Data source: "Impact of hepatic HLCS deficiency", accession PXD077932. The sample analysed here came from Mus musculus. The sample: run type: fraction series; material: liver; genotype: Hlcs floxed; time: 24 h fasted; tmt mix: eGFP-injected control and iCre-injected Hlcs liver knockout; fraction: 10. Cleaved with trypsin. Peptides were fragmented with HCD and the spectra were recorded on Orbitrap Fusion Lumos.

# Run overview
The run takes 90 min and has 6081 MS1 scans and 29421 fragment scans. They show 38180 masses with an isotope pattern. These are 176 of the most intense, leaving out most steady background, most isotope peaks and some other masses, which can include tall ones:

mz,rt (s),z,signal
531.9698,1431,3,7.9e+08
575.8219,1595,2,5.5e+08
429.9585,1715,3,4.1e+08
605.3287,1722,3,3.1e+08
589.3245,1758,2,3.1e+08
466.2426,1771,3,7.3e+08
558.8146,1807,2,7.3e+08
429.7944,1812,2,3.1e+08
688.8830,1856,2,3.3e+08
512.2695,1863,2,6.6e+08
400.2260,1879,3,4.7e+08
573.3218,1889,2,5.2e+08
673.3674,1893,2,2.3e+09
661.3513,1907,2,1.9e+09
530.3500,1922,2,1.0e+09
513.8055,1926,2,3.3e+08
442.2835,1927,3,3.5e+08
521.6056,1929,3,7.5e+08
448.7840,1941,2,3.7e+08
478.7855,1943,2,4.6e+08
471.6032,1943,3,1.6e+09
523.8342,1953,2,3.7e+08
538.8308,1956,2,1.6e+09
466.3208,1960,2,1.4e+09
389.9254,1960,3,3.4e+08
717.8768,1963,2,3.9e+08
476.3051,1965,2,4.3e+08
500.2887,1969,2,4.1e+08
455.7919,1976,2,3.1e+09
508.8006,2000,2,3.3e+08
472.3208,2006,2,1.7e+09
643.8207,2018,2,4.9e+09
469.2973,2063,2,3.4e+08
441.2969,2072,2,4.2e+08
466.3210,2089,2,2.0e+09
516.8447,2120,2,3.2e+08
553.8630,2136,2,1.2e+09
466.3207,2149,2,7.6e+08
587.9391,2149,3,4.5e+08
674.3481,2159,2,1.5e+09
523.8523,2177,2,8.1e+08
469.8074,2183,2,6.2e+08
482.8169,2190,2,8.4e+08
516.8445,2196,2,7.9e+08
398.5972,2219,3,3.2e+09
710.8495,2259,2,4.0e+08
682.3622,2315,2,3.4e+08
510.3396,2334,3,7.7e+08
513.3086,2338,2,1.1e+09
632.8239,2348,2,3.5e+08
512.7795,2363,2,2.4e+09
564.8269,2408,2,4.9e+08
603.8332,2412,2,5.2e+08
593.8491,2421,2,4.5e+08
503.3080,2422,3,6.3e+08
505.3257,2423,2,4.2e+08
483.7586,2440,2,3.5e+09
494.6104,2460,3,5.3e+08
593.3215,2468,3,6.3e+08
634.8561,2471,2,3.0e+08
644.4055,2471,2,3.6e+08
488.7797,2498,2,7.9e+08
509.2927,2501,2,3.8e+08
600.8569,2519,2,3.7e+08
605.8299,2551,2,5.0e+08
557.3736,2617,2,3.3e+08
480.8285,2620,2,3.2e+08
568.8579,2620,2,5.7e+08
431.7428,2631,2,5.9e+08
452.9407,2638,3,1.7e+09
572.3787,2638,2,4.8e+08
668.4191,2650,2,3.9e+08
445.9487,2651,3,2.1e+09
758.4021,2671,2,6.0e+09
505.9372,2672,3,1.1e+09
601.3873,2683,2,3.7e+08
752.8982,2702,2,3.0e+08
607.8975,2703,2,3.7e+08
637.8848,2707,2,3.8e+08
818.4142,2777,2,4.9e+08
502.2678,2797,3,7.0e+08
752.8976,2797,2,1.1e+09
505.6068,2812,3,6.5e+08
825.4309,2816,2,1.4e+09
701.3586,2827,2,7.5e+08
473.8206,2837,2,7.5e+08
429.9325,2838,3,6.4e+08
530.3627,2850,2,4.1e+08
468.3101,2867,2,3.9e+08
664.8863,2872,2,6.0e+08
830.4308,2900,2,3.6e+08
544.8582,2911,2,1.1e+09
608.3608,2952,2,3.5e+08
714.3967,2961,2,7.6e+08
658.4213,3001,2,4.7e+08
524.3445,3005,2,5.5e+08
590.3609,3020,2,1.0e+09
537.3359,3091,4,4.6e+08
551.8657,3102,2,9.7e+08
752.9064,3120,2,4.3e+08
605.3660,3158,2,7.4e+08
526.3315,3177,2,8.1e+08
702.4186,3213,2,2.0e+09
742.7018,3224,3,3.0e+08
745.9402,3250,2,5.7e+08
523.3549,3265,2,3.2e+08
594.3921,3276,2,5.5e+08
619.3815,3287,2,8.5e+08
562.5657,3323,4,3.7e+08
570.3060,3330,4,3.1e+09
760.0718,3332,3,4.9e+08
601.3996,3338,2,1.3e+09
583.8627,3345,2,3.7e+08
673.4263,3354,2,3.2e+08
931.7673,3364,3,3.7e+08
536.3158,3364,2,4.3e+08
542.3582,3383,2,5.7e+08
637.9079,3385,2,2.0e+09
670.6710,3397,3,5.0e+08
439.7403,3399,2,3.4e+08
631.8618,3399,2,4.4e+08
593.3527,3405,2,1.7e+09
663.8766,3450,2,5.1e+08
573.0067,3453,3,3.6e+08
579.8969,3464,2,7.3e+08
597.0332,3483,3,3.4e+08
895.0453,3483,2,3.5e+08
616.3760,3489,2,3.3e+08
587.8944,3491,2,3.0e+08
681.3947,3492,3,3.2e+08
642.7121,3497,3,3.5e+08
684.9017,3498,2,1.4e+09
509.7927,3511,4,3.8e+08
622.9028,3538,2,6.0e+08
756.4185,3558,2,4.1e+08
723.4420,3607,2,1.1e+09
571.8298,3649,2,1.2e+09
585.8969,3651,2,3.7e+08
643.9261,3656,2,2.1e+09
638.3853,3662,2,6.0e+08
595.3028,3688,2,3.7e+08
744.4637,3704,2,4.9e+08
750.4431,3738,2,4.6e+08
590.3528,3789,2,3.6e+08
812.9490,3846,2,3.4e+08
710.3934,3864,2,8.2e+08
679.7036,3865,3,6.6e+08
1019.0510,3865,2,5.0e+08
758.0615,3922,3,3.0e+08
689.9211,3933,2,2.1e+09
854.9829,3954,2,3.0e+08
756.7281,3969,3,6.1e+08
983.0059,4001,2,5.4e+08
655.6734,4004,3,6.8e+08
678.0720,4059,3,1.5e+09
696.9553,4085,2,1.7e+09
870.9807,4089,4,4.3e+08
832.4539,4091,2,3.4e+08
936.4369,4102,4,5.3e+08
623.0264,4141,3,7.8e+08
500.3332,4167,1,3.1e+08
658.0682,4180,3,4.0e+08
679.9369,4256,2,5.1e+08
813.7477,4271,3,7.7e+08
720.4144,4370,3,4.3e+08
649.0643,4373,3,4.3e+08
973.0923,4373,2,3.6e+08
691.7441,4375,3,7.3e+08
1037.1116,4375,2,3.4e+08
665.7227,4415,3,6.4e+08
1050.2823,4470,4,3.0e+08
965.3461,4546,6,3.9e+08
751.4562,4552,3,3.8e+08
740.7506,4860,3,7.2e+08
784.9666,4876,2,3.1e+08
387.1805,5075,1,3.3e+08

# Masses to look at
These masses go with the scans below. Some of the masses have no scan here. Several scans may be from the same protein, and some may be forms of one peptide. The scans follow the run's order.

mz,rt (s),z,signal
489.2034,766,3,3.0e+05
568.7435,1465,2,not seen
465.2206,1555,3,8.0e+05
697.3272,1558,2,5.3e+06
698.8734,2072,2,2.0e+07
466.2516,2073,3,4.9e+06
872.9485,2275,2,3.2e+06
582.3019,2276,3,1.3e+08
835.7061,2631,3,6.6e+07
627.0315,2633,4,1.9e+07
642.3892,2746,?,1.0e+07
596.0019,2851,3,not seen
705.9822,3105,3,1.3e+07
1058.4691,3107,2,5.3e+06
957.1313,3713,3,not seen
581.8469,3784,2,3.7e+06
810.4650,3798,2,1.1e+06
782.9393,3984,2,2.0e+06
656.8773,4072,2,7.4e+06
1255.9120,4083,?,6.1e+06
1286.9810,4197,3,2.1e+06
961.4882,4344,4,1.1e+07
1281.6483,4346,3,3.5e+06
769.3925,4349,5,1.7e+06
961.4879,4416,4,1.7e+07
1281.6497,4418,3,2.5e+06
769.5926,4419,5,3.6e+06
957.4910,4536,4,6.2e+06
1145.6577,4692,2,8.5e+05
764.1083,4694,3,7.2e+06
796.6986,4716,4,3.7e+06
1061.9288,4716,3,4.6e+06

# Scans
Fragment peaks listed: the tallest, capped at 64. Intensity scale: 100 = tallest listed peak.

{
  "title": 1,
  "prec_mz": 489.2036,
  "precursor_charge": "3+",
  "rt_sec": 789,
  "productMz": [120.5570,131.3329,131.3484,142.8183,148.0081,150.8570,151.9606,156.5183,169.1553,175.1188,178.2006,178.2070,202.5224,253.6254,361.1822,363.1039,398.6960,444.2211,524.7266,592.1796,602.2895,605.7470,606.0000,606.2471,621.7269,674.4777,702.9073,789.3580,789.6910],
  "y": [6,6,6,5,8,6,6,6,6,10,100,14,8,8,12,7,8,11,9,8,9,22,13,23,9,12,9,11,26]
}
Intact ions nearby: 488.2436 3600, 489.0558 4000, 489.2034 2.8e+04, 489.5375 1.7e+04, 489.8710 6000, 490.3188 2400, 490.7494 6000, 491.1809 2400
Best match: no reliable match

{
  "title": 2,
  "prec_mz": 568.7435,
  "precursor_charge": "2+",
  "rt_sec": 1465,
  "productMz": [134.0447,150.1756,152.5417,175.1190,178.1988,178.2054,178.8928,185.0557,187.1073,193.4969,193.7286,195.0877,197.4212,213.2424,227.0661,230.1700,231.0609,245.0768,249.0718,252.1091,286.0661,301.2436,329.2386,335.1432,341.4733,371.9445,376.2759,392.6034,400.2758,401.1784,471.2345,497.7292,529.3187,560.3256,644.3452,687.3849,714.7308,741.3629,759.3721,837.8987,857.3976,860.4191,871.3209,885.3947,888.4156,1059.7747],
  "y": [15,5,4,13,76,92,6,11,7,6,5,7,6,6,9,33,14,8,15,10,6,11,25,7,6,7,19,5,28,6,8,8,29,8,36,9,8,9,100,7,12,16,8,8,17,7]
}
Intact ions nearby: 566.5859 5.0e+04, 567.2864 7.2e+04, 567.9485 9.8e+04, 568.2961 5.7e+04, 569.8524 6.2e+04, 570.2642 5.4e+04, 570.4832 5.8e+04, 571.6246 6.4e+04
Best match: (tmt)-VAEDDEDD
Match confidence: confident
Alternatives: none
From: Prothymosin alpha (Ptma, P26350)
Identified fragments:
- 134.0447: y1
- 249.0718: y2
- 329.2386: b1
- 400.2758: b2
- 529.3187: b3
- 644.3452: b4
- 759.3721: b5
- 888.4156: b6
- 231.0609: y2-H2O
- 741.3629: b5-H2O
- 301.2436: a1
- 860.4191: a6
- 230.1700: whole tag

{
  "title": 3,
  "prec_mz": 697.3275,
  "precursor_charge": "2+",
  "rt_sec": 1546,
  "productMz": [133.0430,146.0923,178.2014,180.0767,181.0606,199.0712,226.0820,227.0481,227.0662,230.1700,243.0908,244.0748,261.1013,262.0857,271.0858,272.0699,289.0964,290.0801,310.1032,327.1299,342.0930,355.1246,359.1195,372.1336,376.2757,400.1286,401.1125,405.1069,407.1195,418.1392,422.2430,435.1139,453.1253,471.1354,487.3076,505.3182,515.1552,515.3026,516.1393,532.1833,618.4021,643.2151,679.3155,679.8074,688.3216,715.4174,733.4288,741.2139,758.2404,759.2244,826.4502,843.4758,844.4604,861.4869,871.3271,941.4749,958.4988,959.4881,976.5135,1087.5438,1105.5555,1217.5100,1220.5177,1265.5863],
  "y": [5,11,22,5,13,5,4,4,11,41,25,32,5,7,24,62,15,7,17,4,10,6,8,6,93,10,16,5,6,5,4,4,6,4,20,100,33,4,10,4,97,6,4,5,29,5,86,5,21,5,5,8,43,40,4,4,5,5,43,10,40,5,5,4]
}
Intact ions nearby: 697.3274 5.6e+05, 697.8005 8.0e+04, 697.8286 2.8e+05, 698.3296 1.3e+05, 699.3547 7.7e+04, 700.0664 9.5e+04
Best match: QC(cam)EDQDLEK(tmt)
Match confidence: confident
Alternatives: none
From: Complement component C7 (C7, D3YXF5)
Identified fragments:
- 376.2757: y1
- 505.3182: y2
- 618.4021: y3
- 733.4288: y4
- 861.4869: y5
- 976.5135: y6
- 1105.5555: y7
- 1265.5863: y8
- 289.0964: b2
- 418.1392: b3
- 487.3076: y2-H2O
- 715.4174: y4-H2O
- 843.4758: y5-H2O
- 844.4604: y5-NH3
- 422.2430: y5-H2O++
- 958.4988: y6-H2O
- 959.4881: y6-NH3
- 1087.5438: y7-H2O
- 271.0858: b2-H2O
- 272.0699: b2-NH3
- 400.1286: b3-H2O
- 401.1125: b3-NH3
- 515.1552: b4-H2O
- 516.1393: b4-NH3
- 643.2151: b5-H2O
- 758.2404: b6-H2O
- 759.2244: b6-NH3
- 871.3271: b7-H2O
- 261.1013: a2
- 688.3216: p-H2O++
- 262.0857: int C(cam)E-CO
- 290.0801: int C(cam)E
- 359.1195: int DQD
- 405.1069: int C(cam)ED
- 133.0430: immonium C(cam)
- 230.1700: whole tag

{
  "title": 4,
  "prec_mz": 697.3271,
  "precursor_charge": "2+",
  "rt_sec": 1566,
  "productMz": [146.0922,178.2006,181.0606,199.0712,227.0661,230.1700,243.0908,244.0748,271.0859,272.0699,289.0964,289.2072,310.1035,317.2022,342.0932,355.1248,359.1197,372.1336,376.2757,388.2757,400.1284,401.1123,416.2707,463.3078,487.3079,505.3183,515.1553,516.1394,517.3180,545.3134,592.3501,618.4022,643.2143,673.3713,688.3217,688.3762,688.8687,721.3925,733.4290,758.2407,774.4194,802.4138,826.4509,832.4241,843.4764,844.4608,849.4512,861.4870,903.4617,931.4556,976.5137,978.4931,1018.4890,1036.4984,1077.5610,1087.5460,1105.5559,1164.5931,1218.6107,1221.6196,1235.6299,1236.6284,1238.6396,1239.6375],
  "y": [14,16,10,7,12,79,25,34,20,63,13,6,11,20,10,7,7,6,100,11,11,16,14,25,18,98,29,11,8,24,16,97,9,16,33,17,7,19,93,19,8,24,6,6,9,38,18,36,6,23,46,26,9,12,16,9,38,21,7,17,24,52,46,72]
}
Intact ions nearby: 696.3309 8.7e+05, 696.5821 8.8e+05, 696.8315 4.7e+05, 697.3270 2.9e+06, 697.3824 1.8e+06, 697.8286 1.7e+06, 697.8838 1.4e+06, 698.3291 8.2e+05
Same precursor as scan 3 and at about the same time. Recurring here: scan 3's b2, y1, y2, y3, y4, y5, y6 and y7.
Best match: QC(cam)EDQDLEK(tmt)
Match confidence: confident
Alternatives: none
From: Complement component C7 (C7, D3YXF5)
Identified fragments:
- 376.2757: y1
- 505.3183: y2
- 618.4022: y3
- 733.4290: y4
- 861.4870: y5
- 976.5137: y6
- 1105.5559: y7
- 289.0964: b2
- 487.3079: y2-H2O
- 843.4764: y5-H2O
- 844.4608: y5-NH3
- 1087.5460: y7-H2O
- 271.0859: b2-H2O
- 272.0699: b2-NH3
- 400.1284: b3-H2O
- 401.1123: b3-NH3
- 515.1553: b4-H2O
- 516.1394: b4-NH3
- 643.2143: b5-H2O
- 758.2407: b6-H2O
- 688.3217: p-H2O++
- 359.1197: int DQD
- 230.1700: whole tag

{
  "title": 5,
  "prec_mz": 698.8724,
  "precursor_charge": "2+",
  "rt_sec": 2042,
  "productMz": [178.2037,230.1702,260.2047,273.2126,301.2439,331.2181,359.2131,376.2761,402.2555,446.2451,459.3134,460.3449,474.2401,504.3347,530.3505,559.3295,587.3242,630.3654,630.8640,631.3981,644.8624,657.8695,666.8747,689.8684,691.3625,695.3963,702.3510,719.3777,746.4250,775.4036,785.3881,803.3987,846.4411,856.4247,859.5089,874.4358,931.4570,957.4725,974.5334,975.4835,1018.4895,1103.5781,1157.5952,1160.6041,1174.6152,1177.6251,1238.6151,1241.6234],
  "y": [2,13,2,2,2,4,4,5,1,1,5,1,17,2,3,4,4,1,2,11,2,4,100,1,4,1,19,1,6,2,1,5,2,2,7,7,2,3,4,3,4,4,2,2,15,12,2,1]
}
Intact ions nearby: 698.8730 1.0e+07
Best match: (tmt)-EDIDTAM(ox)K(tmt)
Match confidence: confident
Alternatives: none
From: Hydroxyacyl-coenzyme A dehydrogenase, mitochondrial (Hadh, Q61425)
Identified fragments:
- 376.2761: y1
- 695.3963: y4
- 359.2131: b1
- 474.2401: b2
- 587.3242: b3
- 702.3510: b4
- 803.3987: b5
- 874.4358: b6
- 459.3134: y2-CH4SO
- 530.3505: y3-CH4SO
- 631.3981: y4-CH4SO
- 746.4250: y5-CH4SO
- 859.5089: y6-CH4SO
- 974.5334: y7-CH4SO
- 785.3881: b5-H2O
- 856.4247: b6-H2O
- 957.4725: b7-CH4SO
- 331.2181: a1
- 446.2451: a2
- 559.3295: a3
- 775.4036: a5
- 846.4411: a6
- 666.8747: p-CH4SO++
- 689.8684: p-H2O++
- 230.1702: whole tag

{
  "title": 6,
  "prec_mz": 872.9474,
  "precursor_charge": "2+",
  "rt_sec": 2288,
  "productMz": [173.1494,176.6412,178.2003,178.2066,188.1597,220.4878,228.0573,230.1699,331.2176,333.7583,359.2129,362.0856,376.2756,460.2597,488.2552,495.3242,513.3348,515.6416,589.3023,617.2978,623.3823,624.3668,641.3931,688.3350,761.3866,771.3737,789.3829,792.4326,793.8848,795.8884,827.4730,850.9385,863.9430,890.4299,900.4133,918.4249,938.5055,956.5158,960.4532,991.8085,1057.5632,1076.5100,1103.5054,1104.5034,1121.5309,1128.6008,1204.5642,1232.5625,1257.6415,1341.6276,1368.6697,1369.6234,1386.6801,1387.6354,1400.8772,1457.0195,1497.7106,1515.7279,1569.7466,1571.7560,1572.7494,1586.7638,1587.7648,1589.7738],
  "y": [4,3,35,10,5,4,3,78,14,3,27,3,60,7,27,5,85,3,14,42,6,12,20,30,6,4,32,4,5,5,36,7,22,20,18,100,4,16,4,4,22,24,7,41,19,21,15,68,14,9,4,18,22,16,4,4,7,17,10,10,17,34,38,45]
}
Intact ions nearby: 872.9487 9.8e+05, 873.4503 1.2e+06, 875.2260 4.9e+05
Best match: (tmt)-EEEATEWQHK(tmt)
Match confidence: confident
Alternatives: none
From: Radixin (Rdx, P26043)
Identified fragments:
- 376.2756: y1
- 513.3348: y2
- 641.3931: y3
- 827.4730: y4
- 956.5158: y5
- 1057.5632: y6
- 1128.6008: y7
- 1257.6415: y8
- 1386.6801: y9
- 359.2129: b1
- 488.2552: b2
- 617.2978: b3
- 688.3350: b4
- 789.3829: b5
- 918.4249: b6
- 1104.5034: b7
- 1232.5625: b8
- 1369.6234: b9
- 495.3242: y2-H2O
- 623.3823: y3-H2O
- 624.3668: y3-NH3
- 938.5055: y5-H2O
- 1368.6697: y9-H2O
- 771.3737: b5-H2O
- 900.4133: b6-H2O
- 331.2176: a1
- 460.2597: a2
- 589.3023: a3
- 761.3866: a5
- 890.4299: a6
- 1076.5100: a7
- 1204.5642: a8
- 1341.6276: a9
- 863.9430: p-H2O++
- 230.1699: whole tag

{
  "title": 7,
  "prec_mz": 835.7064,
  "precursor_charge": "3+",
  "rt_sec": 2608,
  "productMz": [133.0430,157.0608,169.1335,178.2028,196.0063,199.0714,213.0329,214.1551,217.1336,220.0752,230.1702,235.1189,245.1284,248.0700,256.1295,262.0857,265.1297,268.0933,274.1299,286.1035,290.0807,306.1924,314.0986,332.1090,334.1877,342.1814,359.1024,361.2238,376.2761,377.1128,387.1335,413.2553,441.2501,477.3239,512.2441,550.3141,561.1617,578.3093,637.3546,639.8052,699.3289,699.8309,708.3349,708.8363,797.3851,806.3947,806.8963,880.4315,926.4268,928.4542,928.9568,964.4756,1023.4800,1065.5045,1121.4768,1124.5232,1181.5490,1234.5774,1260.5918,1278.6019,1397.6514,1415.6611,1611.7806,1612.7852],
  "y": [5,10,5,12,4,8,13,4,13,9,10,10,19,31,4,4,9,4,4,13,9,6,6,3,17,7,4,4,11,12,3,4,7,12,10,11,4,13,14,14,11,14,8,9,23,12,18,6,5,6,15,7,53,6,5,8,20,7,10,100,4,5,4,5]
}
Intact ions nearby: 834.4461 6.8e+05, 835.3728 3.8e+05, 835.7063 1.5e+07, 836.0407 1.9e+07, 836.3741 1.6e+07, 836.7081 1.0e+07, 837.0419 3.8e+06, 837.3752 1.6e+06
Best match: SC(cam)ESDAPFPVHPGTPEC(cam)C(cam)TK(tmt)
Match confidence: confident
Alternatives: none
From: Vitamin D-binding protein (Gc, P21614)
Identified fragments:
- 376.2761: y1
- 477.3239: y2
- 637.3546: y3
- 797.3851: y4
- 926.4268: y5
- 1023.4800: y6
- 512.2441: y6++
- 1124.5232: y7
- 1181.5490: y8
- 1278.6019: y9
- 639.8052: y9++
- 1415.6611: y10
- 708.3349: y10++
- 1611.7806: y12
- 806.3947: y12++
- 928.4542: y14++
- 248.0700: b2
- 377.1128: b3
- 1260.5918: y9-H2O
- 1397.6514: y10-H2O
- 699.3289: y10-H2O++
- 359.1024: b3-H2O
- 561.1617: b5-H2O
- 220.0752: a2
- 217.1336: int PF-CO
- 235.1189: int HP
- 245.1284: int PF
- 256.1295: int PGT
- 262.0857: int C(cam)T
- 290.0807: int C(cam)E
- 314.0986: int ESD-H2O
- 332.1090: int ESD
- 334.1877: int PVH
- 342.1814: int PFP
- 387.1335: int PEC(cam)
- 441.2501: int PFPV
- 578.3093: int PFPVH
- 133.0430: immonium C(cam)
- 230.1702: whole tag
- 699.8309: y10-H2O++ 13C
- 708.8363: y10++ 13C
- 806.8963: y12++ 13C
- 1612.7852: y12 13C

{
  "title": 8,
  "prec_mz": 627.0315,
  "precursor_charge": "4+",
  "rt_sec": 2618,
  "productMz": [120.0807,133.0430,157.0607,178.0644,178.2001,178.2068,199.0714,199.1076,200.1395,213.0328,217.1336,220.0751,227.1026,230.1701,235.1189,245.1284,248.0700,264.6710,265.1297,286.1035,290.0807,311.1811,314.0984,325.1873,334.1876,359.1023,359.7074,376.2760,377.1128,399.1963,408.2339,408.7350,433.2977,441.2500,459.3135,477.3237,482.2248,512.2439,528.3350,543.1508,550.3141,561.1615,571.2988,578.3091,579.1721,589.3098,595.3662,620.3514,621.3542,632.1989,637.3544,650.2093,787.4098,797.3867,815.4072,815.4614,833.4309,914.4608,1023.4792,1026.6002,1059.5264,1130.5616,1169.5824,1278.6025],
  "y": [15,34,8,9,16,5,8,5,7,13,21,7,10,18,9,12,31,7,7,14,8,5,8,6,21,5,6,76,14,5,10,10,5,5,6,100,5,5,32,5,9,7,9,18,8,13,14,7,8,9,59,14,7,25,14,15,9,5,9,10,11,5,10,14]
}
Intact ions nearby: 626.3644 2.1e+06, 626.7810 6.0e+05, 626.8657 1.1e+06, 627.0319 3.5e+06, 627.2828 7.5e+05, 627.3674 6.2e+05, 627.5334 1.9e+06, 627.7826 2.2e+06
Same neutral mass as scan 7, at another charge and at about the same time. Shared peaks include scan 7's b3, y1, y2, y3, y4, y6, y6++ and y9.
Best match: SC(cam)ESDAPFPVHPGTPEC(cam)C(cam)TK(tmt)
Match confidence: confident
Alternatives: none
From: Vitamin D-binding protein (Gc, P21614)
Identified fragments:
- 376.2760: y1
- 477.3237: y2
- 637.3544: y3
- 797.3867: y4
- 399.1963: y4++
- 1023.4792: y6
- 512.2439: y6++
- 1278.6025: y9
- 248.0700: b2
- 377.1128: b3
- 579.1721: b5
- 650.2093: b6
- 459.3135: y2-H2O
- 359.1023: b3-H2O
- 561.1615: b5-H2O
- 632.1989: b6-H2O
- 220.0751: a2
- 199.1076: int TP
- 217.1336: int PF-CO
- 227.1026: int PE
- 235.1189: int HP
- 245.1284: int PF
- 290.0807: int C(cam)E
- 334.1876: int PVH
- 441.2500: int PFPV
- 482.2248: int PGTPE
- 578.3091: int PFPVH
- 589.3098: int PVHPGT
- 120.0807: immonium F
- 133.0430: immonium C(cam)
- 230.1701: whole tag

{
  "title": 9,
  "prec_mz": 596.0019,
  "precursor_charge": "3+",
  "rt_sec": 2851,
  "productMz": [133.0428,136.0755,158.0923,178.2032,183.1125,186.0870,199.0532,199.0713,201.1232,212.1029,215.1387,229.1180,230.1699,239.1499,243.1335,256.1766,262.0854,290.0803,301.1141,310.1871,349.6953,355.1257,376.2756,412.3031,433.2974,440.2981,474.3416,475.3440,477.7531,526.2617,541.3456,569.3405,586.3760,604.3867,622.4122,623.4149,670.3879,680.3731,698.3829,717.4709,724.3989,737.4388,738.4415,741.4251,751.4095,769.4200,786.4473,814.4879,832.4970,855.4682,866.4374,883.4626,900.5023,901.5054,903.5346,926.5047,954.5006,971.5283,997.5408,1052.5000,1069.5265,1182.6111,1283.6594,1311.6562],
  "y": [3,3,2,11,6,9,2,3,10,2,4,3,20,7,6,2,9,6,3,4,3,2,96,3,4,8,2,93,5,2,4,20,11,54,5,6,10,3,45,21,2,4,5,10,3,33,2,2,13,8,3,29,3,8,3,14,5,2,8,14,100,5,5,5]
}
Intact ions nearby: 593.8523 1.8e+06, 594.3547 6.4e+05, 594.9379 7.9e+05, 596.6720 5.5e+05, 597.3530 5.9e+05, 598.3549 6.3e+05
Best match: VRALEEANADLEVK(tmt)
Match confidence: confident
Alternatives: none
From: Keratin, type I cytoskeletal 16 (KRT16, P08779, Homo sapiens) (or a close relative), a common contaminant
Identified fragments:
- 376.2756: y1
- 475.3440: y2
- 604.3867: y3
- 717.4709: y4
- 832.4970: y5
- 903.5346: y6
- 256.1766: b2
- 440.2981: b4
- 569.3405: b5
- 698.3829: b6
- 349.6953: b6++
- 769.4200: b7
- 883.4626: b8
- 954.5006: b9
- 477.7531: b9++
- 1069.5265: b10
- 1182.6111: b11
- 1311.6562: b12
- 586.3760: y3-H2O
- 814.4879: y5-H2O
- 239.1499: b2-NH3
- 310.1871: b3-NH3
- 680.3731: b6-H2O
- 751.4095: b7-H2O
- 866.4374: b8-NH3
- 1052.5000: b10-NH3
- 526.2617: b10-H2O++
- 412.3031: a4
- 541.3456: a5
- 670.3879: a6
- 741.4251: a7
- 855.4682: a8
- 926.5047: a9
- 1283.6594: a12
- 158.0923: int AN-CO
- 186.0870: int AN
- 201.1232: int DL-CO
- 215.1387: int LE-CO
- 229.1180: int DL
- 243.1335: int LE
- 301.1141: int NAD
- 230.1699: whole tag

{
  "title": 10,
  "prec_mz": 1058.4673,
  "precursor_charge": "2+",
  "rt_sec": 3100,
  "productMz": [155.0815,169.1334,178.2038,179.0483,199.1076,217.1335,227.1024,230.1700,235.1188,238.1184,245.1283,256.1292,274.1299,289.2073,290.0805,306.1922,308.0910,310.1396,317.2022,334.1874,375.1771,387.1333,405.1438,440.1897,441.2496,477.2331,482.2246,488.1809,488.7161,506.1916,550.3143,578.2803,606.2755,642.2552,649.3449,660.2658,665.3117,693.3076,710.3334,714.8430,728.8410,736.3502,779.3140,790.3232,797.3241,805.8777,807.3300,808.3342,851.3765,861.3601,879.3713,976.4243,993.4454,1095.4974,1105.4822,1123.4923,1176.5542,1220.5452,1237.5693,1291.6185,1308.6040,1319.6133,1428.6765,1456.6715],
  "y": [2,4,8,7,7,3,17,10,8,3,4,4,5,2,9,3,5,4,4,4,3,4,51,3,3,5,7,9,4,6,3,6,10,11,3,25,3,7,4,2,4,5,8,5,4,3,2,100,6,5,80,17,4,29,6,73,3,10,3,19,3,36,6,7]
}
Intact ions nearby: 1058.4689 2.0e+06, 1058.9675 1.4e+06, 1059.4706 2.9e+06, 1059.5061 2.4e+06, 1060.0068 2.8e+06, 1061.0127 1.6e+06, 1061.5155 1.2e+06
Best match: (tmt)-SC(cam)ESDAPFPVHPGTPEC(cam)
Match confidence: confident
Alternatives: none
From: Vitamin D-binding protein (Gc, P21614)
Identified fragments:
- 179.0483: y1
- 308.0910: y2
- 405.1438: y3
- 506.1916: y4
- 660.2658: y6
- 797.3241: y7
- 993.4454: y9
- 1237.5693: y11
- 1308.6040: y12
- 317.2022: b1
- 477.2331: b2
- 606.2755: b3
- 693.3076: b4
- 808.3342: b5
- 879.3713: b6
- 976.4243: b7
- 1123.4923: b8
- 1220.5452: b9
- 1319.6133: b10
- 1456.6715: b11
- 728.8410: b11++
- 805.8777: b13++
- 290.0805: y2-H2O
- 387.1333: y3-H2O
- 488.1809: y4-H2O
- 642.2552: y6-H2O
- 779.3140: y7-H2O
- 790.3232: b5-H2O
- 861.3601: b6-H2O
- 1105.4822: b8-H2O
- 289.2073: a1
- 578.2803: a3
- 665.3117: a4
- 851.3765: a6
- 1095.4974: a8
- 1291.6185: a10
- 1428.6765: a11
- 155.0815: int PG
- 199.1076: int TP
- 217.1335: int PF-CO
- 227.1024: int PE
- 235.1188: int HP
- 238.1184: int PGT-H2O
- 245.1283: int PF
- 256.1292: int PGT
- 334.1874: int PVH
- 441.2496: int PFPV
- 482.2246: int PGTPE
- 230.1700: whole tag

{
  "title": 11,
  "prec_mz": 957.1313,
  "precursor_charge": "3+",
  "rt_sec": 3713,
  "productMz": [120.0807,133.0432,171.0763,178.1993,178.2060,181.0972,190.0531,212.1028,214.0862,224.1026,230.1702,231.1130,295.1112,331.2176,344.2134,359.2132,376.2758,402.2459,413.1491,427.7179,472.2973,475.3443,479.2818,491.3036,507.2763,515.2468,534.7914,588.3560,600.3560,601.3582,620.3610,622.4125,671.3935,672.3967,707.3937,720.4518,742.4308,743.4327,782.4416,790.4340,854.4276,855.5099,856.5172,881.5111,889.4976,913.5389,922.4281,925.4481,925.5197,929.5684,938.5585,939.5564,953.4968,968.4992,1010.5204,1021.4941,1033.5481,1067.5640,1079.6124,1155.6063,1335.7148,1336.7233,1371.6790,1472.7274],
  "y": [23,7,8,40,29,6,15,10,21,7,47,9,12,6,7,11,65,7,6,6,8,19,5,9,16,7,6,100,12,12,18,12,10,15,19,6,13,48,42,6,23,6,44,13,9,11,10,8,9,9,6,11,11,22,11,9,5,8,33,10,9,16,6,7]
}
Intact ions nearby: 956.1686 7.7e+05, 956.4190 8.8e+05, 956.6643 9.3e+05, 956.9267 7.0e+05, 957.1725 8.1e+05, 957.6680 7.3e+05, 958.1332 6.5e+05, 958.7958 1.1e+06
Best match: (tmt)-NYLSM(ox)VGSC(cam)C(cam)TSANPTVC(cam)FVK(tmt)
Match confidence: confident
Alternatives: none
From: Vitamin D-binding protein (Gc, P21614)
Identified fragments:
- 376.2758: y1
- 475.3443: y2
- 622.4125: y3
- 782.4416: y4
- 881.5111: y5
- 1079.6124: y7
- 344.2134: b1
- 507.2763: b2
- 620.3610: b3
- 707.3937: b4
- 854.4276: b5
- 953.4968: b6
- 1010.5204: b7
- 790.4340: b5-CH4SO
- 889.4976: b6-CH4SO
- 1033.5481: b8-CH4SO
- 479.2818: a2
- 120.0807: immonium F
- 133.0432: immonium C(cam)
- 230.1702: whole tag

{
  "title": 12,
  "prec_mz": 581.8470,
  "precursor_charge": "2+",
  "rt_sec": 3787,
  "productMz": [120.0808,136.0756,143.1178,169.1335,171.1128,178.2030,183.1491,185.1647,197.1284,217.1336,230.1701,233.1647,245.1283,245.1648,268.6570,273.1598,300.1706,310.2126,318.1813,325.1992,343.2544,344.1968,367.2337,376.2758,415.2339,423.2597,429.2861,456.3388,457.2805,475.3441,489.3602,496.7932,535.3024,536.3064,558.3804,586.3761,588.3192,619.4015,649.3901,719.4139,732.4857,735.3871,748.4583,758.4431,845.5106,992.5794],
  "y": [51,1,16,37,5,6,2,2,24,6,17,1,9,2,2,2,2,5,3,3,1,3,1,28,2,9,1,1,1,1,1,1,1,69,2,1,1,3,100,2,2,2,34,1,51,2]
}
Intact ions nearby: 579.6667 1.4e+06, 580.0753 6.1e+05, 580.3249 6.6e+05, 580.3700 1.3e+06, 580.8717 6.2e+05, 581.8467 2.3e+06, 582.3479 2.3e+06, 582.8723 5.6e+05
Best match: GIFPVLC(cam)K(tmt)
Match confidence: confident
Alternatives: none
From: Pyruvate kinase PKM (Pkm, P52480)
Identified fragments:
- 376.2758: y1
- 536.3064: y2
- 649.3901: y3
- 748.4583: y4
- 845.5106: y5
- 423.2597: y5++
- 992.5794: y6
- 496.7932: y6++
- 171.1128: b2
- 318.1813: b3
- 415.2339: b4
- 300.1706: b3-H2O
- 143.1178: a2
- 169.1335: int PV-CO
- 197.1284: int PV
- 217.1336: int FP-CO
- 245.1283: int FP
- 310.2126: int PVL
- 344.1968: int FPV
- 457.2805: int IFPV
- 120.0808: immonium F
- 230.1701: whole tag

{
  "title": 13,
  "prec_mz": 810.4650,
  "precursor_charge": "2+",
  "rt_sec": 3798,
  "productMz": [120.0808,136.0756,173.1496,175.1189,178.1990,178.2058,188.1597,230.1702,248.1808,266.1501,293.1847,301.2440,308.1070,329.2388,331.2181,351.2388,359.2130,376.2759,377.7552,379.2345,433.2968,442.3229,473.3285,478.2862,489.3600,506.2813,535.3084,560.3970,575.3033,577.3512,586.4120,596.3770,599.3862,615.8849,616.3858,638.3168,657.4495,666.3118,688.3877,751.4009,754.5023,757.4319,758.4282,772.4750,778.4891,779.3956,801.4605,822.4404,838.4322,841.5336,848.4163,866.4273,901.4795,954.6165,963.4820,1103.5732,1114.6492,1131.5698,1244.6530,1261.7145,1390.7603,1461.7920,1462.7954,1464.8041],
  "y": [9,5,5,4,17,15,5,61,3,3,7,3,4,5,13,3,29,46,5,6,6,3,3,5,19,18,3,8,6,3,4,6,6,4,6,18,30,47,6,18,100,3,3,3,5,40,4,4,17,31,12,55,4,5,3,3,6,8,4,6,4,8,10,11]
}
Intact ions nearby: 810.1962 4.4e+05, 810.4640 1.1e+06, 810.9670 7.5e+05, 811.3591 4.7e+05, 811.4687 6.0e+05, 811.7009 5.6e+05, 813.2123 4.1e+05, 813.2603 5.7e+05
Best match: (tmt)-EFC(cam)LSPPALK(tmt)
Match confidence: confident
Alternatives: none
From: Complement component C7 (C7, D3YXF5)
Identified fragments:
- 376.2759: y1
- 489.3600: y2
- 560.3970: y3
- 657.4495: y4
- 754.5023: y5
- 377.7552: y5++
- 841.5336: y6
- 954.6165: y7
- 1114.6492: y8
- 1261.7145: y9
- 359.2130: b1
- 506.2813: b2
- 666.3118: b3
- 779.3956: b4
- 866.4273: b5
- 963.4820: b6
- 1131.5698: b8
- 1244.6530: b9
- 848.4163: b5-H2O
- 331.2181: a1
- 478.2862: a2
- 638.3168: a3
- 751.4009: a4
- 838.4322: a5
- 1103.5732: a8
- 801.4605: p-H2O++
- 266.1501: int PPA
- 308.1070: int FC(cam)
- 379.2345: int PPAL
- 120.0808: immonium F
- 230.1702: whole tag

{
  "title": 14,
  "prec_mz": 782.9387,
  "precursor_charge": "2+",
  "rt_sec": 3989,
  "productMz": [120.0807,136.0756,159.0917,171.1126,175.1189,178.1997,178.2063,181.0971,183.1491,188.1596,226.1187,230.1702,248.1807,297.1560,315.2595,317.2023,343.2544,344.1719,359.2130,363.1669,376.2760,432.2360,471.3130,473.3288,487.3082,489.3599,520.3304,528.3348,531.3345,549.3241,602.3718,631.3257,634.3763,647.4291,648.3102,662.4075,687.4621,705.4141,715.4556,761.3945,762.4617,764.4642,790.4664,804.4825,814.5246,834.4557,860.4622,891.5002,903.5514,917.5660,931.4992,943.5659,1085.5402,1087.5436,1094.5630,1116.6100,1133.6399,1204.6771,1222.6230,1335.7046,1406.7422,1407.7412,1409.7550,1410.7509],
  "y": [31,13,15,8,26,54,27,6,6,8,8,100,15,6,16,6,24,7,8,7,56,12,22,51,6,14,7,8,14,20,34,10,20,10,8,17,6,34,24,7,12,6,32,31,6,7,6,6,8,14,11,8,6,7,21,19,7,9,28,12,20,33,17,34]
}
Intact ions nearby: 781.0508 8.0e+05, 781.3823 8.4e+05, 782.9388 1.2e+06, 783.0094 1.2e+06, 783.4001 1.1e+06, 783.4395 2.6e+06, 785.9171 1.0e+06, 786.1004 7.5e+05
Best match: (tmt)-LQYAVISEAWR
Match confidence: confident
Alternatives: none
From: Lambda-crystallin homolog (Cryl1, Q99KP3)
Identified fragments:
- 175.1189: y1
- 432.2360: y3
- 648.3102: y5
- 761.3945: y6
- 860.4622: y7
- 931.4992: y8
- 1094.5630: y9
- 1222.6230: y10
- 343.2544: b1
- 471.3130: b2
- 634.3763: b3
- 705.4141: b4
- 804.4825: b5
- 917.5660: b6
- 1133.6399: b8
- 1204.6771: b9
- 344.1719: y2-NH3
- 1116.6100: b8-NH3
- 315.2595: a1
- 363.1669: int QYA
- 136.0756: immonium Y
- 159.0917: immonium W
- 230.1702: whole tag

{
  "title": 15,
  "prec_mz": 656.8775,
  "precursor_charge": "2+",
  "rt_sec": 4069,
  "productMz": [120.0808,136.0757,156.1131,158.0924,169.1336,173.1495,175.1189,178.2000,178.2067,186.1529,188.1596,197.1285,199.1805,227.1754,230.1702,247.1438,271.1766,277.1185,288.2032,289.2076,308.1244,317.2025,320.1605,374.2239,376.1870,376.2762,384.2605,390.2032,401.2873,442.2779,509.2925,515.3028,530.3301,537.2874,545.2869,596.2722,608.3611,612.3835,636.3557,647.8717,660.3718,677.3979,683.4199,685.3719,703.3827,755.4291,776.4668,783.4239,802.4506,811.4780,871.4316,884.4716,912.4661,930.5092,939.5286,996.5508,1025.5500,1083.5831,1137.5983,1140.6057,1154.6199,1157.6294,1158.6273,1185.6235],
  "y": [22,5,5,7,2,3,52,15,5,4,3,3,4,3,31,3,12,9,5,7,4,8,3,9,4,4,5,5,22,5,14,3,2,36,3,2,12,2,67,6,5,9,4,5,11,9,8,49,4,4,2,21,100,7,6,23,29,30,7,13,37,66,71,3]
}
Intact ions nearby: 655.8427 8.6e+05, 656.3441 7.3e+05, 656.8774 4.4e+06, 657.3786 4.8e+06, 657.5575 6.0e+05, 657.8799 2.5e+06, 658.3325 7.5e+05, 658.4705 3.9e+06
Best match: (tmt)-SGYVFELLR
Match confidence: confident
Alternatives: none
From: Histidine-rich glycoprotein (Hrg, Q9ESB3)
Identified fragments:
- 175.1189: y1
- 288.2032: y2
- 401.2873: y3
- 530.3301: y4
- 677.3979: y5
- 776.4668: y6
- 939.5286: y7
- 996.5508: y8
- 317.2025: b1
- 374.2239: b2
- 537.2874: b3
- 636.3557: b4
- 783.4239: b5
- 912.4661: b6
- 1025.5500: b7
- 158.0924: y1-NH3
- 271.1766: y2-NH3
- 384.2605: y3-NH3
- 660.3718: y5-NH3
- 289.2076: a1
- 509.2925: a3
- 608.3611: a4
- 755.4291: a5
- 884.4716: a6
- 647.8717: p-H2O++
- 199.1805: int LL-CO
- 227.1754: int LL
- 247.1438: int VF
- 277.1185: int FE
- 320.1605: int GYV
- 376.1870: int VFE
- 390.2032: int FEL
- 120.0808: immonium F
- 136.0757: immonium Y
- 230.1702: whole tag

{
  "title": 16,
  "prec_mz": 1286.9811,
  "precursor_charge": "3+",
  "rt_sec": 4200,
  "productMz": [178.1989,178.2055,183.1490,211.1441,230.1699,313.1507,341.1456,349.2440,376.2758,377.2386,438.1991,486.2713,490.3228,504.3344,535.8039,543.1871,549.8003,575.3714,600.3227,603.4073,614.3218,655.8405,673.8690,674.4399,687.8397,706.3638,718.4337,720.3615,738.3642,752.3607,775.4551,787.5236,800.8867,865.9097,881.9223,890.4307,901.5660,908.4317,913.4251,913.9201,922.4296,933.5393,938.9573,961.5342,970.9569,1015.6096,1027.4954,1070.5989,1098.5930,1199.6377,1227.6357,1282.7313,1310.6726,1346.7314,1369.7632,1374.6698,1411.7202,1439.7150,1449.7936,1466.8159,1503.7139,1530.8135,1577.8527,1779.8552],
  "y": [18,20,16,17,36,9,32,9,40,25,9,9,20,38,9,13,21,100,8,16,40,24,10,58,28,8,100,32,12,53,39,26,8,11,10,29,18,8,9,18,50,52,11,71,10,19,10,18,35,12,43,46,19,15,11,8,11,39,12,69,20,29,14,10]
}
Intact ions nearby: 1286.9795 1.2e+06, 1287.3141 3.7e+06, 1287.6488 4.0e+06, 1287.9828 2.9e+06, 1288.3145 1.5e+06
Best match: (tmt)-FILDGWHEM(ox)EPENPLFQPSPSM(ox)NNLVAQK(tmt)
Match confidence: confident
Alternatives: none
From: Hydroxyacyl-coenzyme A dehydrogenase, mitochondrial (Hadh, Q61425)
Identified fragments:
- 376.2758: y1
- 504.3344: y2
- 575.3714: y3
- 674.4399: y4
- 787.5236: y5
- 901.5660: y6
- 1015.6096: y7
- 1346.7314: y10
- 673.8690: y10++
- 1530.8135: y12
- 377.2386: b1
- 490.3228: b2
- 603.4073: b3
- 718.4337: b4
- 775.4551: b5
- 961.5342: b6
- 1098.5930: b7
- 549.8003: b7++
- 1227.6357: b8
- 614.3218: b8++
- 1374.6698: b9
- 687.8397: b9++
- 1503.7139: b10
- 752.3607: b10++
- 800.8867: b11++
- 922.4296: b13++
- 970.9569: b14++
- 1027.4954: b15++
- 1282.7313: y10-CH4SO
- 1369.7632: y11-CH4SO
- 1466.8159: y12-CH4SO
- 1310.6726: b9-CH4SO
- 1439.7150: b10-CH4SO
- 1779.8552: b13-CH4SO
- 913.4251: b13-H2O++
- 913.9201: b13-NH3++
- 349.2440: a1
- 933.5393: a6
- 1070.5989: a7
- 1199.6377: a8
- 183.1490: int PL-CO
- 211.1441: int PL
- 313.1507: int QPS
- 341.1456: int PEN
- 438.1991: int PENP
- 486.2713: int PLFQ
- 543.1871: int HEM(ox)E
- 230.1699: whole tag

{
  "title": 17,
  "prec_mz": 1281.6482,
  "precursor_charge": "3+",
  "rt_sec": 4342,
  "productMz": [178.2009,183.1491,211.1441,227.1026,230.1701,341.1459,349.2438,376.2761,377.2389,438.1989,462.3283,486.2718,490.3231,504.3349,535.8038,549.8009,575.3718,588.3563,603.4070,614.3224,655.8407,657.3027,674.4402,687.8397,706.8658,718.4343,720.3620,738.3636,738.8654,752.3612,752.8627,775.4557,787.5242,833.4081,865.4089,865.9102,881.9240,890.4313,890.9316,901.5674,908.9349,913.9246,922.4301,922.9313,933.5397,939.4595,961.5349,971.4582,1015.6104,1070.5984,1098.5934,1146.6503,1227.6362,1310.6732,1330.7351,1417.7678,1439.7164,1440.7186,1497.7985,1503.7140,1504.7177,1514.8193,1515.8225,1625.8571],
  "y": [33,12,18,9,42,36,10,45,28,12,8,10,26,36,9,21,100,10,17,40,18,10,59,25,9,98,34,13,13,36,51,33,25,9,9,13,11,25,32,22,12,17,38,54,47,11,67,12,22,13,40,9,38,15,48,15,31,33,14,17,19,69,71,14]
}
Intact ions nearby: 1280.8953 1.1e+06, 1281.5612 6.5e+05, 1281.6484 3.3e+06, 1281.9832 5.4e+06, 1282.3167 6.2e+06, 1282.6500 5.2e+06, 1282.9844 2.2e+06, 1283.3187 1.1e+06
Against scan 16, this peptide measures about 16.00 Da lighter. Shared peaks include that scan's b13++, y1, y2, y3, y4, y5, y6 and y7. Moved by the same mass: scan 16's y10 to 1330.7351, y12 to 1514.8193.
Best match: (tmt)-FILDGWHEM(ox)EPENPLFQPSPSMNNLVAQK(tmt)
Match confidence: confident
Alternatives: none
From: Hydroxyacyl-coenzyme A dehydrogenase, mitochondrial (Hadh, Q61425)
Identified fragments:
- 376.2761: y1
- 504.3349: y2
- 575.3718: y3
- 674.4402: y4
- 787.5242: y5
- 901.5674: y6
- 1015.6104: y7
- 1146.6503: y8
- 1330.7351: y10
- 1417.7678: y11
- 1514.8193: y12
- 377.2389: b1
- 490.3231: b2
- 603.4070: b3
- 718.4343: b4
- 775.4557: b5
- 961.5349: b6
- 1098.5934: b7
- 549.8009: b7++
- 1227.6362: b8
- 614.3224: b8++
- 687.8397: b9++
- 1503.7140: b10
- 752.3612: b10++
- 865.4089: b12++
- 922.4301: b13++
- 1497.7985: y12-NH3
- 1625.8571: y13-NH3
- 1310.6732: b9-CH4SO
- 1439.7164: b10-CH4SO
- 913.9246: b13-NH3++
- 349.2438: a1
- 462.3283: a2
- 933.5397: a6
- 1070.5984: a7
- 183.1491: int PL-CO
- 211.1441: int PL
- 227.1026: int EP
- 341.1459: int PEN
- 438.1989: int PENP
- 486.2718: int PLFQ
- 657.3027: int PSMNNL
- 230.1701: whole tag
- 752.8627: b10++ 13C
- 865.9102: b12++ 13C
- 922.9313: b13++ 13C
- 1440.7186: b10-CH4SO 13C
- 1504.7177: b10 13C
- 1515.8225: y12 13C

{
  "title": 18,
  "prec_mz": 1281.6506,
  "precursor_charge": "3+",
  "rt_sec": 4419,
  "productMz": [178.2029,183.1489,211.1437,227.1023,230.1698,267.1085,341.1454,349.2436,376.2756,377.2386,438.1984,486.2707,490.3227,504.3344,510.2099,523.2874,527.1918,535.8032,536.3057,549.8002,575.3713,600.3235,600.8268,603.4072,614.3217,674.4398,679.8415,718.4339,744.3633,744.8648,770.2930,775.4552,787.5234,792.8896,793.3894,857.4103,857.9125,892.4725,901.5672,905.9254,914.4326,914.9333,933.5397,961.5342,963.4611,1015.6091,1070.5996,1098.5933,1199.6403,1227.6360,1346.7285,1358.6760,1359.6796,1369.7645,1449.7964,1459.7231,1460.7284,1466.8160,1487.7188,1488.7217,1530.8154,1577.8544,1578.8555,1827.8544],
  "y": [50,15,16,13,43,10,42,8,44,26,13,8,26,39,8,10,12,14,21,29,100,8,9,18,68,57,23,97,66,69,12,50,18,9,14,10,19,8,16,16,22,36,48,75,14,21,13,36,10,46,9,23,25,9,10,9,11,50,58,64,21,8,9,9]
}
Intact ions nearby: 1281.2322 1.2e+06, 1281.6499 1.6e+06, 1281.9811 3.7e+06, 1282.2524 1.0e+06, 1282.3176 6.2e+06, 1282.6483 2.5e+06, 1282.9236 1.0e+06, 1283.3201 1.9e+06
Same precursor as scan 17. A modification may sit on another residue here, which would move the fragments between the two sites. Shared peaks include that scan's b8++, y1, y2, y3, y4, y5, y6 and y7.
Best match: (tmt)-FILDGWHEMEPENPLFQPSPSM(ox)NNLVAQK(tmt)
Match confidence: confident
Alternatives: none
From: Hydroxyacyl-coenzyme A dehydrogenase, mitochondrial (Hadh, Q61425)
Identified fragments:
- 376.2756: y1
- 504.3344: y2
- 575.3713: y3
- 674.4398: y4
- 787.5234: y5
- 901.5672: y6
- 1015.6091: y7
- 1346.7285: y10
- 1530.8154: y12
- 377.2386: b1
- 490.3227: b2
- 603.4072: b3
- 718.4339: b4
- 775.4552: b5
- 961.5342: b6
- 1098.5933: b7
- 549.8002: b7++
- 1227.6360: b8
- 614.3217: b8++
- 1358.6760: b9
- 679.8415: b9++
- 1487.7188: b10
- 744.3633: b10++
- 792.8896: b11++
- 857.4103: b12++
- 1827.8544: b13
- 914.4326: b13++
- 1369.7645: y11-CH4SO
- 1466.8160: y12-CH4SO
- 905.9254: b13-NH3++
- 349.2436: a1
- 933.5397: a6
- 1070.5996: a7
- 1199.6403: a8
- 1459.7231: a10
- 183.1489: int PL-CO
- 211.1437: int PL
- 227.1023: int EP
- 267.1085: int HE
- 341.1454: int PEN
- 438.1984: int PENP
- 486.2707: int PLFQ
- 510.2099: int GWHE
- 527.1918: int HEME
- 230.1698: whole tag
- 744.8648: b10++ 13C
- 793.3894: b11++ 13C
- 857.9125: b12++ 13C
- 914.9333: b13++ 13C
- 1359.6796: b9 13C
- 1460.7284: a10 13C
- 1488.7217: b10 13C

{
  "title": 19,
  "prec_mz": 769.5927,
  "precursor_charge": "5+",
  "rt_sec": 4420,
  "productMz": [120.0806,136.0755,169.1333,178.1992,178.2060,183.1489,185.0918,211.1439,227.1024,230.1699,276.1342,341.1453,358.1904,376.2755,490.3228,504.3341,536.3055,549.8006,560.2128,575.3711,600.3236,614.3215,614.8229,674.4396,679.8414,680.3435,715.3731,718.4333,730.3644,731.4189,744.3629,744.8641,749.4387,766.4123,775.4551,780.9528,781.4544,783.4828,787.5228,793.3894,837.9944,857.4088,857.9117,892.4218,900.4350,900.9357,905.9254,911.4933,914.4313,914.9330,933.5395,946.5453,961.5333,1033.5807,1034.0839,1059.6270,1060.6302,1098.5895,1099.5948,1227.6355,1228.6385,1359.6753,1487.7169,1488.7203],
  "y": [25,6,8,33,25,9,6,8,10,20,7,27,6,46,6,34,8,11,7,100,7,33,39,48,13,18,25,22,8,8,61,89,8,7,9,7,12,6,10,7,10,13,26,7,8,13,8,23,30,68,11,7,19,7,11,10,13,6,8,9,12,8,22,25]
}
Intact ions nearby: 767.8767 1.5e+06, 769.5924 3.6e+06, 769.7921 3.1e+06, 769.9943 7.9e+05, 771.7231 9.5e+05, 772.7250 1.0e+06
Best match: (tmt)-FILDGWHEMEPENPLFQPSPSM(ox)NNLVAQK(tmt) as its M+1 isotope
Match confidence: fairly confident
Alternatives: none
From: Hydroxyacyl-coenzyme A dehydrogenase, mitochondrial (Hadh, Q61425)
Identified fragments:
- 376.2755: y1
- 504.3341: y2
- 575.3711: y3
- 674.4396: y4
- 787.5228: y5
- 490.3228: b2
- 718.4333: b4
- 775.4551: b5
- 961.5333: b6
- 1098.5895: b7
- 549.8006: b7++
- 1227.6355: b8
- 614.3215: b8++
- 679.8414: b9++
- 1487.7169: b10
- 744.3629: b10++
- 857.4088: b12++
- 914.4313: b13++
- 905.9254: b13-NH3++
- 933.5395: a6
- 183.1489: int PL-CO
- 185.0918: int PS
- 211.1439: int PL
- 227.1024: int EP
- 276.1342: int FQ
- 341.1453: int PEN
- 560.2128: int PSM(ox)NN
- 120.0806: immonium F
- 230.1699: whole tag
- 614.8229: b8++ 13C
- 680.3435: b9++ 13C
- 744.8641: b10++ 13C
- 857.9117: b12++ 13C
- 914.9330: b13++ 13C
- 1099.5948: b7 13C
- 1228.6385: b8 13C
- 1488.7203: b10 13C

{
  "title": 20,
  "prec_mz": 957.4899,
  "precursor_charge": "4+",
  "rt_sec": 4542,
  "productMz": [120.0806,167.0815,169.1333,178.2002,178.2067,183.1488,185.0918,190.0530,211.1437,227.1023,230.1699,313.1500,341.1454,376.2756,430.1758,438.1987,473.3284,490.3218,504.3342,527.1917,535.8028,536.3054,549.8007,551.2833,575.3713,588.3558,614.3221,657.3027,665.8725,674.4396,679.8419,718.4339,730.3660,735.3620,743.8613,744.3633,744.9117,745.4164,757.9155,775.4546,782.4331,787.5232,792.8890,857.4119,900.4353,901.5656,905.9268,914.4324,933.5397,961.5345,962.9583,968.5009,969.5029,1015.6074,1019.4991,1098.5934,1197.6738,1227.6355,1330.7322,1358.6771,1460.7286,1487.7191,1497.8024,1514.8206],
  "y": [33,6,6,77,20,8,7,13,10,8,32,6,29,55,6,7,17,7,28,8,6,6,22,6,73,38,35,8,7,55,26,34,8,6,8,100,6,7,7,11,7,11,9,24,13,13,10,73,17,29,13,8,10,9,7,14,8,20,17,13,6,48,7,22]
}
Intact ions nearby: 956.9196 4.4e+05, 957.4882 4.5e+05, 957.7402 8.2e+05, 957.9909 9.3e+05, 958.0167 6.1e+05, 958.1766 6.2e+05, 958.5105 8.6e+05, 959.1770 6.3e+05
Compared with scan 17, the neutral mass is about 15.99 Da lighter. Recurring here: that scan's y2, y3, y4, y5, y6, y7, y10 and y12. Moved by the same mass, divided by the ion's charge: that scan's b9++ to 679.8419, b10 to 1487.7191, b10++ to 744.3633, b12++ to 857.4119, b13++ to 914.4324.
Best match: (tmt)-FILDGWHEMEPENPLFQPSPSMNNLVAQK(tmt)
Match confidence: confident
Alternatives: none
From: Hydroxyacyl-coenzyme A dehydrogenase, mitochondrial (Hadh, Q61425)
Identified fragments:
- 376.2756: y1
- 504.3342: y2
- 575.3713: y3
- 674.4396: y4
- 787.5232: y5
- 901.5656: y6
- 1015.6074: y7
- 1330.7322: y10
- 665.8725: y10++
- 1514.8206: y12
- 757.9155: y12++
- 490.3218: b2
- 718.4339: b4
- 775.4546: b5
- 961.5345: b6
- 1098.5934: b7
- 549.8007: b7++
- 1227.6355: b8
- 614.3221: b8++
- 1358.6771: b9
- 679.8419: b9++
- 1487.7191: b10
- 744.3633: b10++
- 792.8890: b11++
- 857.4119: b12++
- 914.4324: b13++
- 962.9583: b14++
- 1019.4991: b15++
- 1497.8024: y12-NH3
- 735.3620: b10-H2O++
- 905.9268: b13-NH3++
- 933.5397: a6
- 167.0815: int PS-H2O
- 183.1488: int PL-CO
- 185.0918: int PS
- 211.1437: int PL
- 227.1023: int EP
- 313.1500: int QPS
- 341.1454: int PEN
- 430.1758: int PSMN
- 438.1987: int PENP
- 527.1917: int HEME
- 551.2833: int PENPL
- 657.3027: int PSMNNL
- 120.0806: immonium F
- 230.1699: whole tag

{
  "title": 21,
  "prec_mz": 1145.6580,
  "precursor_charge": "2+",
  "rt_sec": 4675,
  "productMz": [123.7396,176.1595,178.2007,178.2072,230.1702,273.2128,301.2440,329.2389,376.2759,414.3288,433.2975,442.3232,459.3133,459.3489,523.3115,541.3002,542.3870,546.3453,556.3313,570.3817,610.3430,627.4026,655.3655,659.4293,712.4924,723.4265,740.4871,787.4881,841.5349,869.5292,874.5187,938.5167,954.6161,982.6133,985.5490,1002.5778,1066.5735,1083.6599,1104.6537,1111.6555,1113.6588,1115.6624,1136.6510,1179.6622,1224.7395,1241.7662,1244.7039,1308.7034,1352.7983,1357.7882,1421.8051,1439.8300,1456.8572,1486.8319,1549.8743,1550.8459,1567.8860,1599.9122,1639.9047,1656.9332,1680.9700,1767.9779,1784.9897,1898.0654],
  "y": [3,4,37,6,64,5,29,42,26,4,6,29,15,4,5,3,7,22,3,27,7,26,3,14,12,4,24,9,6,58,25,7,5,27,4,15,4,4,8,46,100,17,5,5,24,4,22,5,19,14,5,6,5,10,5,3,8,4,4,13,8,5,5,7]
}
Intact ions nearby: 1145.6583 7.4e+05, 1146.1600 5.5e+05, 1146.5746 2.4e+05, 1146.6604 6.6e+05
Best match: (tmt)-VLQGLEIELQSQLSM(ox)K(tmt)
Match confidence: confident
Alternatives: none
From: Keratin, type I cytoskeletal 16 (KRT16, P08779, Homo sapiens) (or a close relative), a common contaminant
Identified fragments:
- 376.2759: y1
- 523.3115: y2
- 610.3430: y3
- 723.4265: y4
- 938.5167: y6
- 1066.5735: y7
- 1179.6622: y8
- 1308.7034: y9
- 329.2389: b1
- 442.3232: b2
- 570.3817: b3
- 627.4026: b4
- 740.4871: b5
- 869.5292: b6
- 982.6133: b7
- 1111.6555: b8
- 1224.7395: b9
- 1352.7983: b10
- 1439.8300: b11
- 1567.8860: b12
- 1680.9700: b13
- 459.3133: y2-CH4SO
- 546.3453: y3-CH4SO
- 659.4293: y4-CH4SO
- 787.4881: y5-CH4SO
- 874.5187: y6-CH4SO
- 1002.5778: y7-CH4SO
- 1115.6624: y8-CH4SO
- 1244.7039: y9-CH4SO
- 1357.7882: y10-CH4SO
- 1486.8319: y11-CH4SO
- 1599.9122: y12-CH4SO
- 1656.9332: y13-CH4SO
- 1784.9897: y14-CH4SO
- 1549.8743: b12-H2O
- 301.2440: a1
- 414.3288: a2
- 542.3870: a3
- 712.4924: a5
- 841.5349: a6
- 954.6161: a7
- 1083.6599: a8
- 1113.6588: p-CH4SO++
- 1136.6510: p-H2O++
- 230.1702: whole tag

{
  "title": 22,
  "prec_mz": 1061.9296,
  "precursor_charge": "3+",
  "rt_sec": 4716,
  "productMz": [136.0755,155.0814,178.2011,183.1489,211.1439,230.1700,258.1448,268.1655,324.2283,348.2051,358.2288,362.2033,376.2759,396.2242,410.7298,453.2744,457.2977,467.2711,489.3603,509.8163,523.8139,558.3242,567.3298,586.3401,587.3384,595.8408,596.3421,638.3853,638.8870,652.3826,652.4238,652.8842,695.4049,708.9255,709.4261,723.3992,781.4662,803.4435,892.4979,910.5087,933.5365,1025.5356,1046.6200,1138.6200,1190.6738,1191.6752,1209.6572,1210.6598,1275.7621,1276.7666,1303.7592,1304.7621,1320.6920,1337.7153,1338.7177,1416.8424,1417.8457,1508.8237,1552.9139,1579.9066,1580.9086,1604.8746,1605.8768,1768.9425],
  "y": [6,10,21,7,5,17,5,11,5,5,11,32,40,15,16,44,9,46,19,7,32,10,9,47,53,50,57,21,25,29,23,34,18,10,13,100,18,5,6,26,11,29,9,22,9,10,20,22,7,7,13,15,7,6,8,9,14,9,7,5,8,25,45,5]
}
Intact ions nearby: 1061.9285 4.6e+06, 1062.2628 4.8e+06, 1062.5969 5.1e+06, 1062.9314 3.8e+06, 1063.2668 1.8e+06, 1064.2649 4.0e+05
Best match: (tmt)-QVEHPLLSGLLYPGLQALDEEYLK(tmt)
Match confidence: confident
Alternatives: none
From: Tyrosine--tRNA ligase, cytoplasmic (Yars1, Q91WQ3)
Identified fragments:
- 376.2759: y1
- 489.3603: y2
- 652.4238: y3
- 781.4662: y4
- 910.5087: y5
- 1025.5356: y6
- 1138.6200: y7
- 1209.6572: y8
- 1337.7153: y9
- 1604.8746: y12
- 358.2288: b1
- 457.2977: b2
- 586.3401: b3
- 723.3992: b4
- 362.2033: b4++
- 410.7298: b5++
- 933.5365: b6
- 467.2711: b6++
- 1046.6200: b7
- 523.8139: b7++
- 567.3298: b8++
- 1190.6738: b9
- 595.8408: b9++
- 1303.7592: b10
- 652.3826: b10++
- 1416.8424: b11
- 708.9255: b11++
- 1579.9066: b12
- 892.4979: y5-H2O
- 1320.6920: y9-NH3
- 558.3242: b8-H2O++
- 695.4049: a4
- 1275.7621: a10
- 155.0814: int PG
- 183.1489: int PL-CO
- 211.1439: int PL
- 258.1448: int LSG
- 268.1655: int PGL
- 324.2283: int PLL
- 348.2051: int HPL
- 396.2242: int PGLQ
- 136.0755: immonium Y
- 230.1700: whole tag
- 596.3421: b9++ 13C
- 652.8842: b10++ 13C
- 709.4261: b11++ 13C
- 1191.6752: b9 13C
- 1210.6598: y8 13C
- 1276.7666: a10 13C
- 1304.7621: b10 13C
- 1338.7177: y9 13C
- 1417.8457: b11 13C
- 1580.9086: b12 13C
- 1605.8768: y12 13C

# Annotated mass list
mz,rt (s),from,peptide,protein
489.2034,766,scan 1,unknown,-
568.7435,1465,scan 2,(tmt)-VAEDDEDD,Ptma
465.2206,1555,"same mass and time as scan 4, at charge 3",QC(cam)EDQDLEK(tmt),C7
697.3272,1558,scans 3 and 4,QC(cam)EDQDLEK(tmt),C7
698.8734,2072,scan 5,(tmt)-EDIDTAM(ox)K(tmt),Hadh
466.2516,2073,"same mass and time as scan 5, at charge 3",(tmt)-EDIDTAM(ox)K(tmt),Hadh
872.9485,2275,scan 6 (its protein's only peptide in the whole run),(tmt)-EEEATEWQHK(tmt),Rdx (rests on one peptide)
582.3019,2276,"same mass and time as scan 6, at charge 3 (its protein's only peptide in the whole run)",(tmt)-EEEATEWQHK(tmt),Rdx (rests on one peptide)
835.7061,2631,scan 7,SC(cam)ESDAPFPVHPGTPEC(cam)C(cam)TK(tmt),Gc
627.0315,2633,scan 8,SC(cam)ESDAPFPVHPGTPEC(cam)C(cam)TK(tmt),Gc
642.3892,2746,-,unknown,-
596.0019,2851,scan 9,VRALEEANADLEVK(tmt),"KRT16 of Homo sapiens (or a close relative), a contaminant"
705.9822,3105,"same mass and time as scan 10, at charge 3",(tmt)-SC(cam)ESDAPFPVHPGTPEC(cam),Gc
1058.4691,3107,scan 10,(tmt)-SC(cam)ESDAPFPVHPGTPEC(cam),Gc
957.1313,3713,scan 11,(tmt)-NYLSM(ox)VGSC(cam)C(cam)TSANPTVC(cam)FVK(tmt),Gc
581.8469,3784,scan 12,GIFPVLC(cam)K(tmt),Pkm
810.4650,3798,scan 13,(tmt)-EFC(cam)LSPPALK(tmt),C7
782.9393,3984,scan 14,(tmt)-LQYAVISEAWR,Cryl1
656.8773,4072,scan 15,(tmt)-SGYVFELLR,Hrg
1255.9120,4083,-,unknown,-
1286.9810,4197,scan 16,(tmt)-FILDGWHEM(ox)EPENPLFQPSPSM(ox)NNLVAQK(tmt),Hadh
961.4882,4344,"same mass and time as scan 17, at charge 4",(tmt)-FILDGWHEM(ox)EPENPLFQPSPSMNNLVAQK(tmt),Hadh
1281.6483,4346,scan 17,(tmt)-FILDGWHEM(ox)EPENPLFQPSPSMNNLVAQK(tmt),Hadh
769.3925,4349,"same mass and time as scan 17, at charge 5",(tmt)-FILDGWHEM(ox)EPENPLFQPSPSMNNLVAQK(tmt),Hadh
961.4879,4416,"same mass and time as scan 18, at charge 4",(tmt)-FILDGWHEMEPENPLFQPSPSM(ox)NNLVAQK(tmt),Hadh
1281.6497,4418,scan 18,(tmt)-FILDGWHEMEPENPLFQPSPSM(ox)NNLVAQK(tmt),Hadh
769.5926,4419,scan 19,(tmt)-FILDGWHEMEPENPLFQPSPSM(ox)NNLVAQK(tmt) as its M+1 isotope,Hadh
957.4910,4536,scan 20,(tmt)-FILDGWHEMEPENPLFQPSPSMNNLVAQK(tmt),Hadh
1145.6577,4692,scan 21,(tmt)-VLQGLEIELQSQLSM(ox)K(tmt),"KRT16 of Homo sapiens (or a close relative), a contaminant"
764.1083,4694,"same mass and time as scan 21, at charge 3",(tmt)-VLQGLEIELQSQLSM(ox)K(tmt),"KRT16 of Homo sapiens (or a close relative), a contaminant"
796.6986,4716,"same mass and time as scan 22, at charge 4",(tmt)-QVEHPLLSGLLYPGLQALDEEYLK(tmt),Yars1
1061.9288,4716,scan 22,(tmt)-QVEHPLLSGLLYPGLQALDEEYLK(tmt),Yars1

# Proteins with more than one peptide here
- Scans 3, 4 and 13: 2 peptides of Complement component C7 (C7, D3YXF5). These scans cover residues 544-552 and 569-578 of its 845 residues.
- Scans 5, 16, 17, 18, 19 and 20: 2 peptides of Hydroxyacyl-coenzyme A dehydrogenase, mitochondrial (Hadh, Q61425). These scans cover residues 242-249 and 272-300 of its 314 residues.
- Scans 7, 8, 10 and 11: 3 peptides of Vitamin D-binding protein (Gc, P21614). These scans cover residues 95-114 and 181-201 of its 476 residues.
- Scans 9 and 21: 2 peptides of Keratin, type I cytoskeletal 16 (KRT16, P08779, Homo sapiens), a common contaminant. These scans cover residues 135-148 and 339-354 of its 473 residues.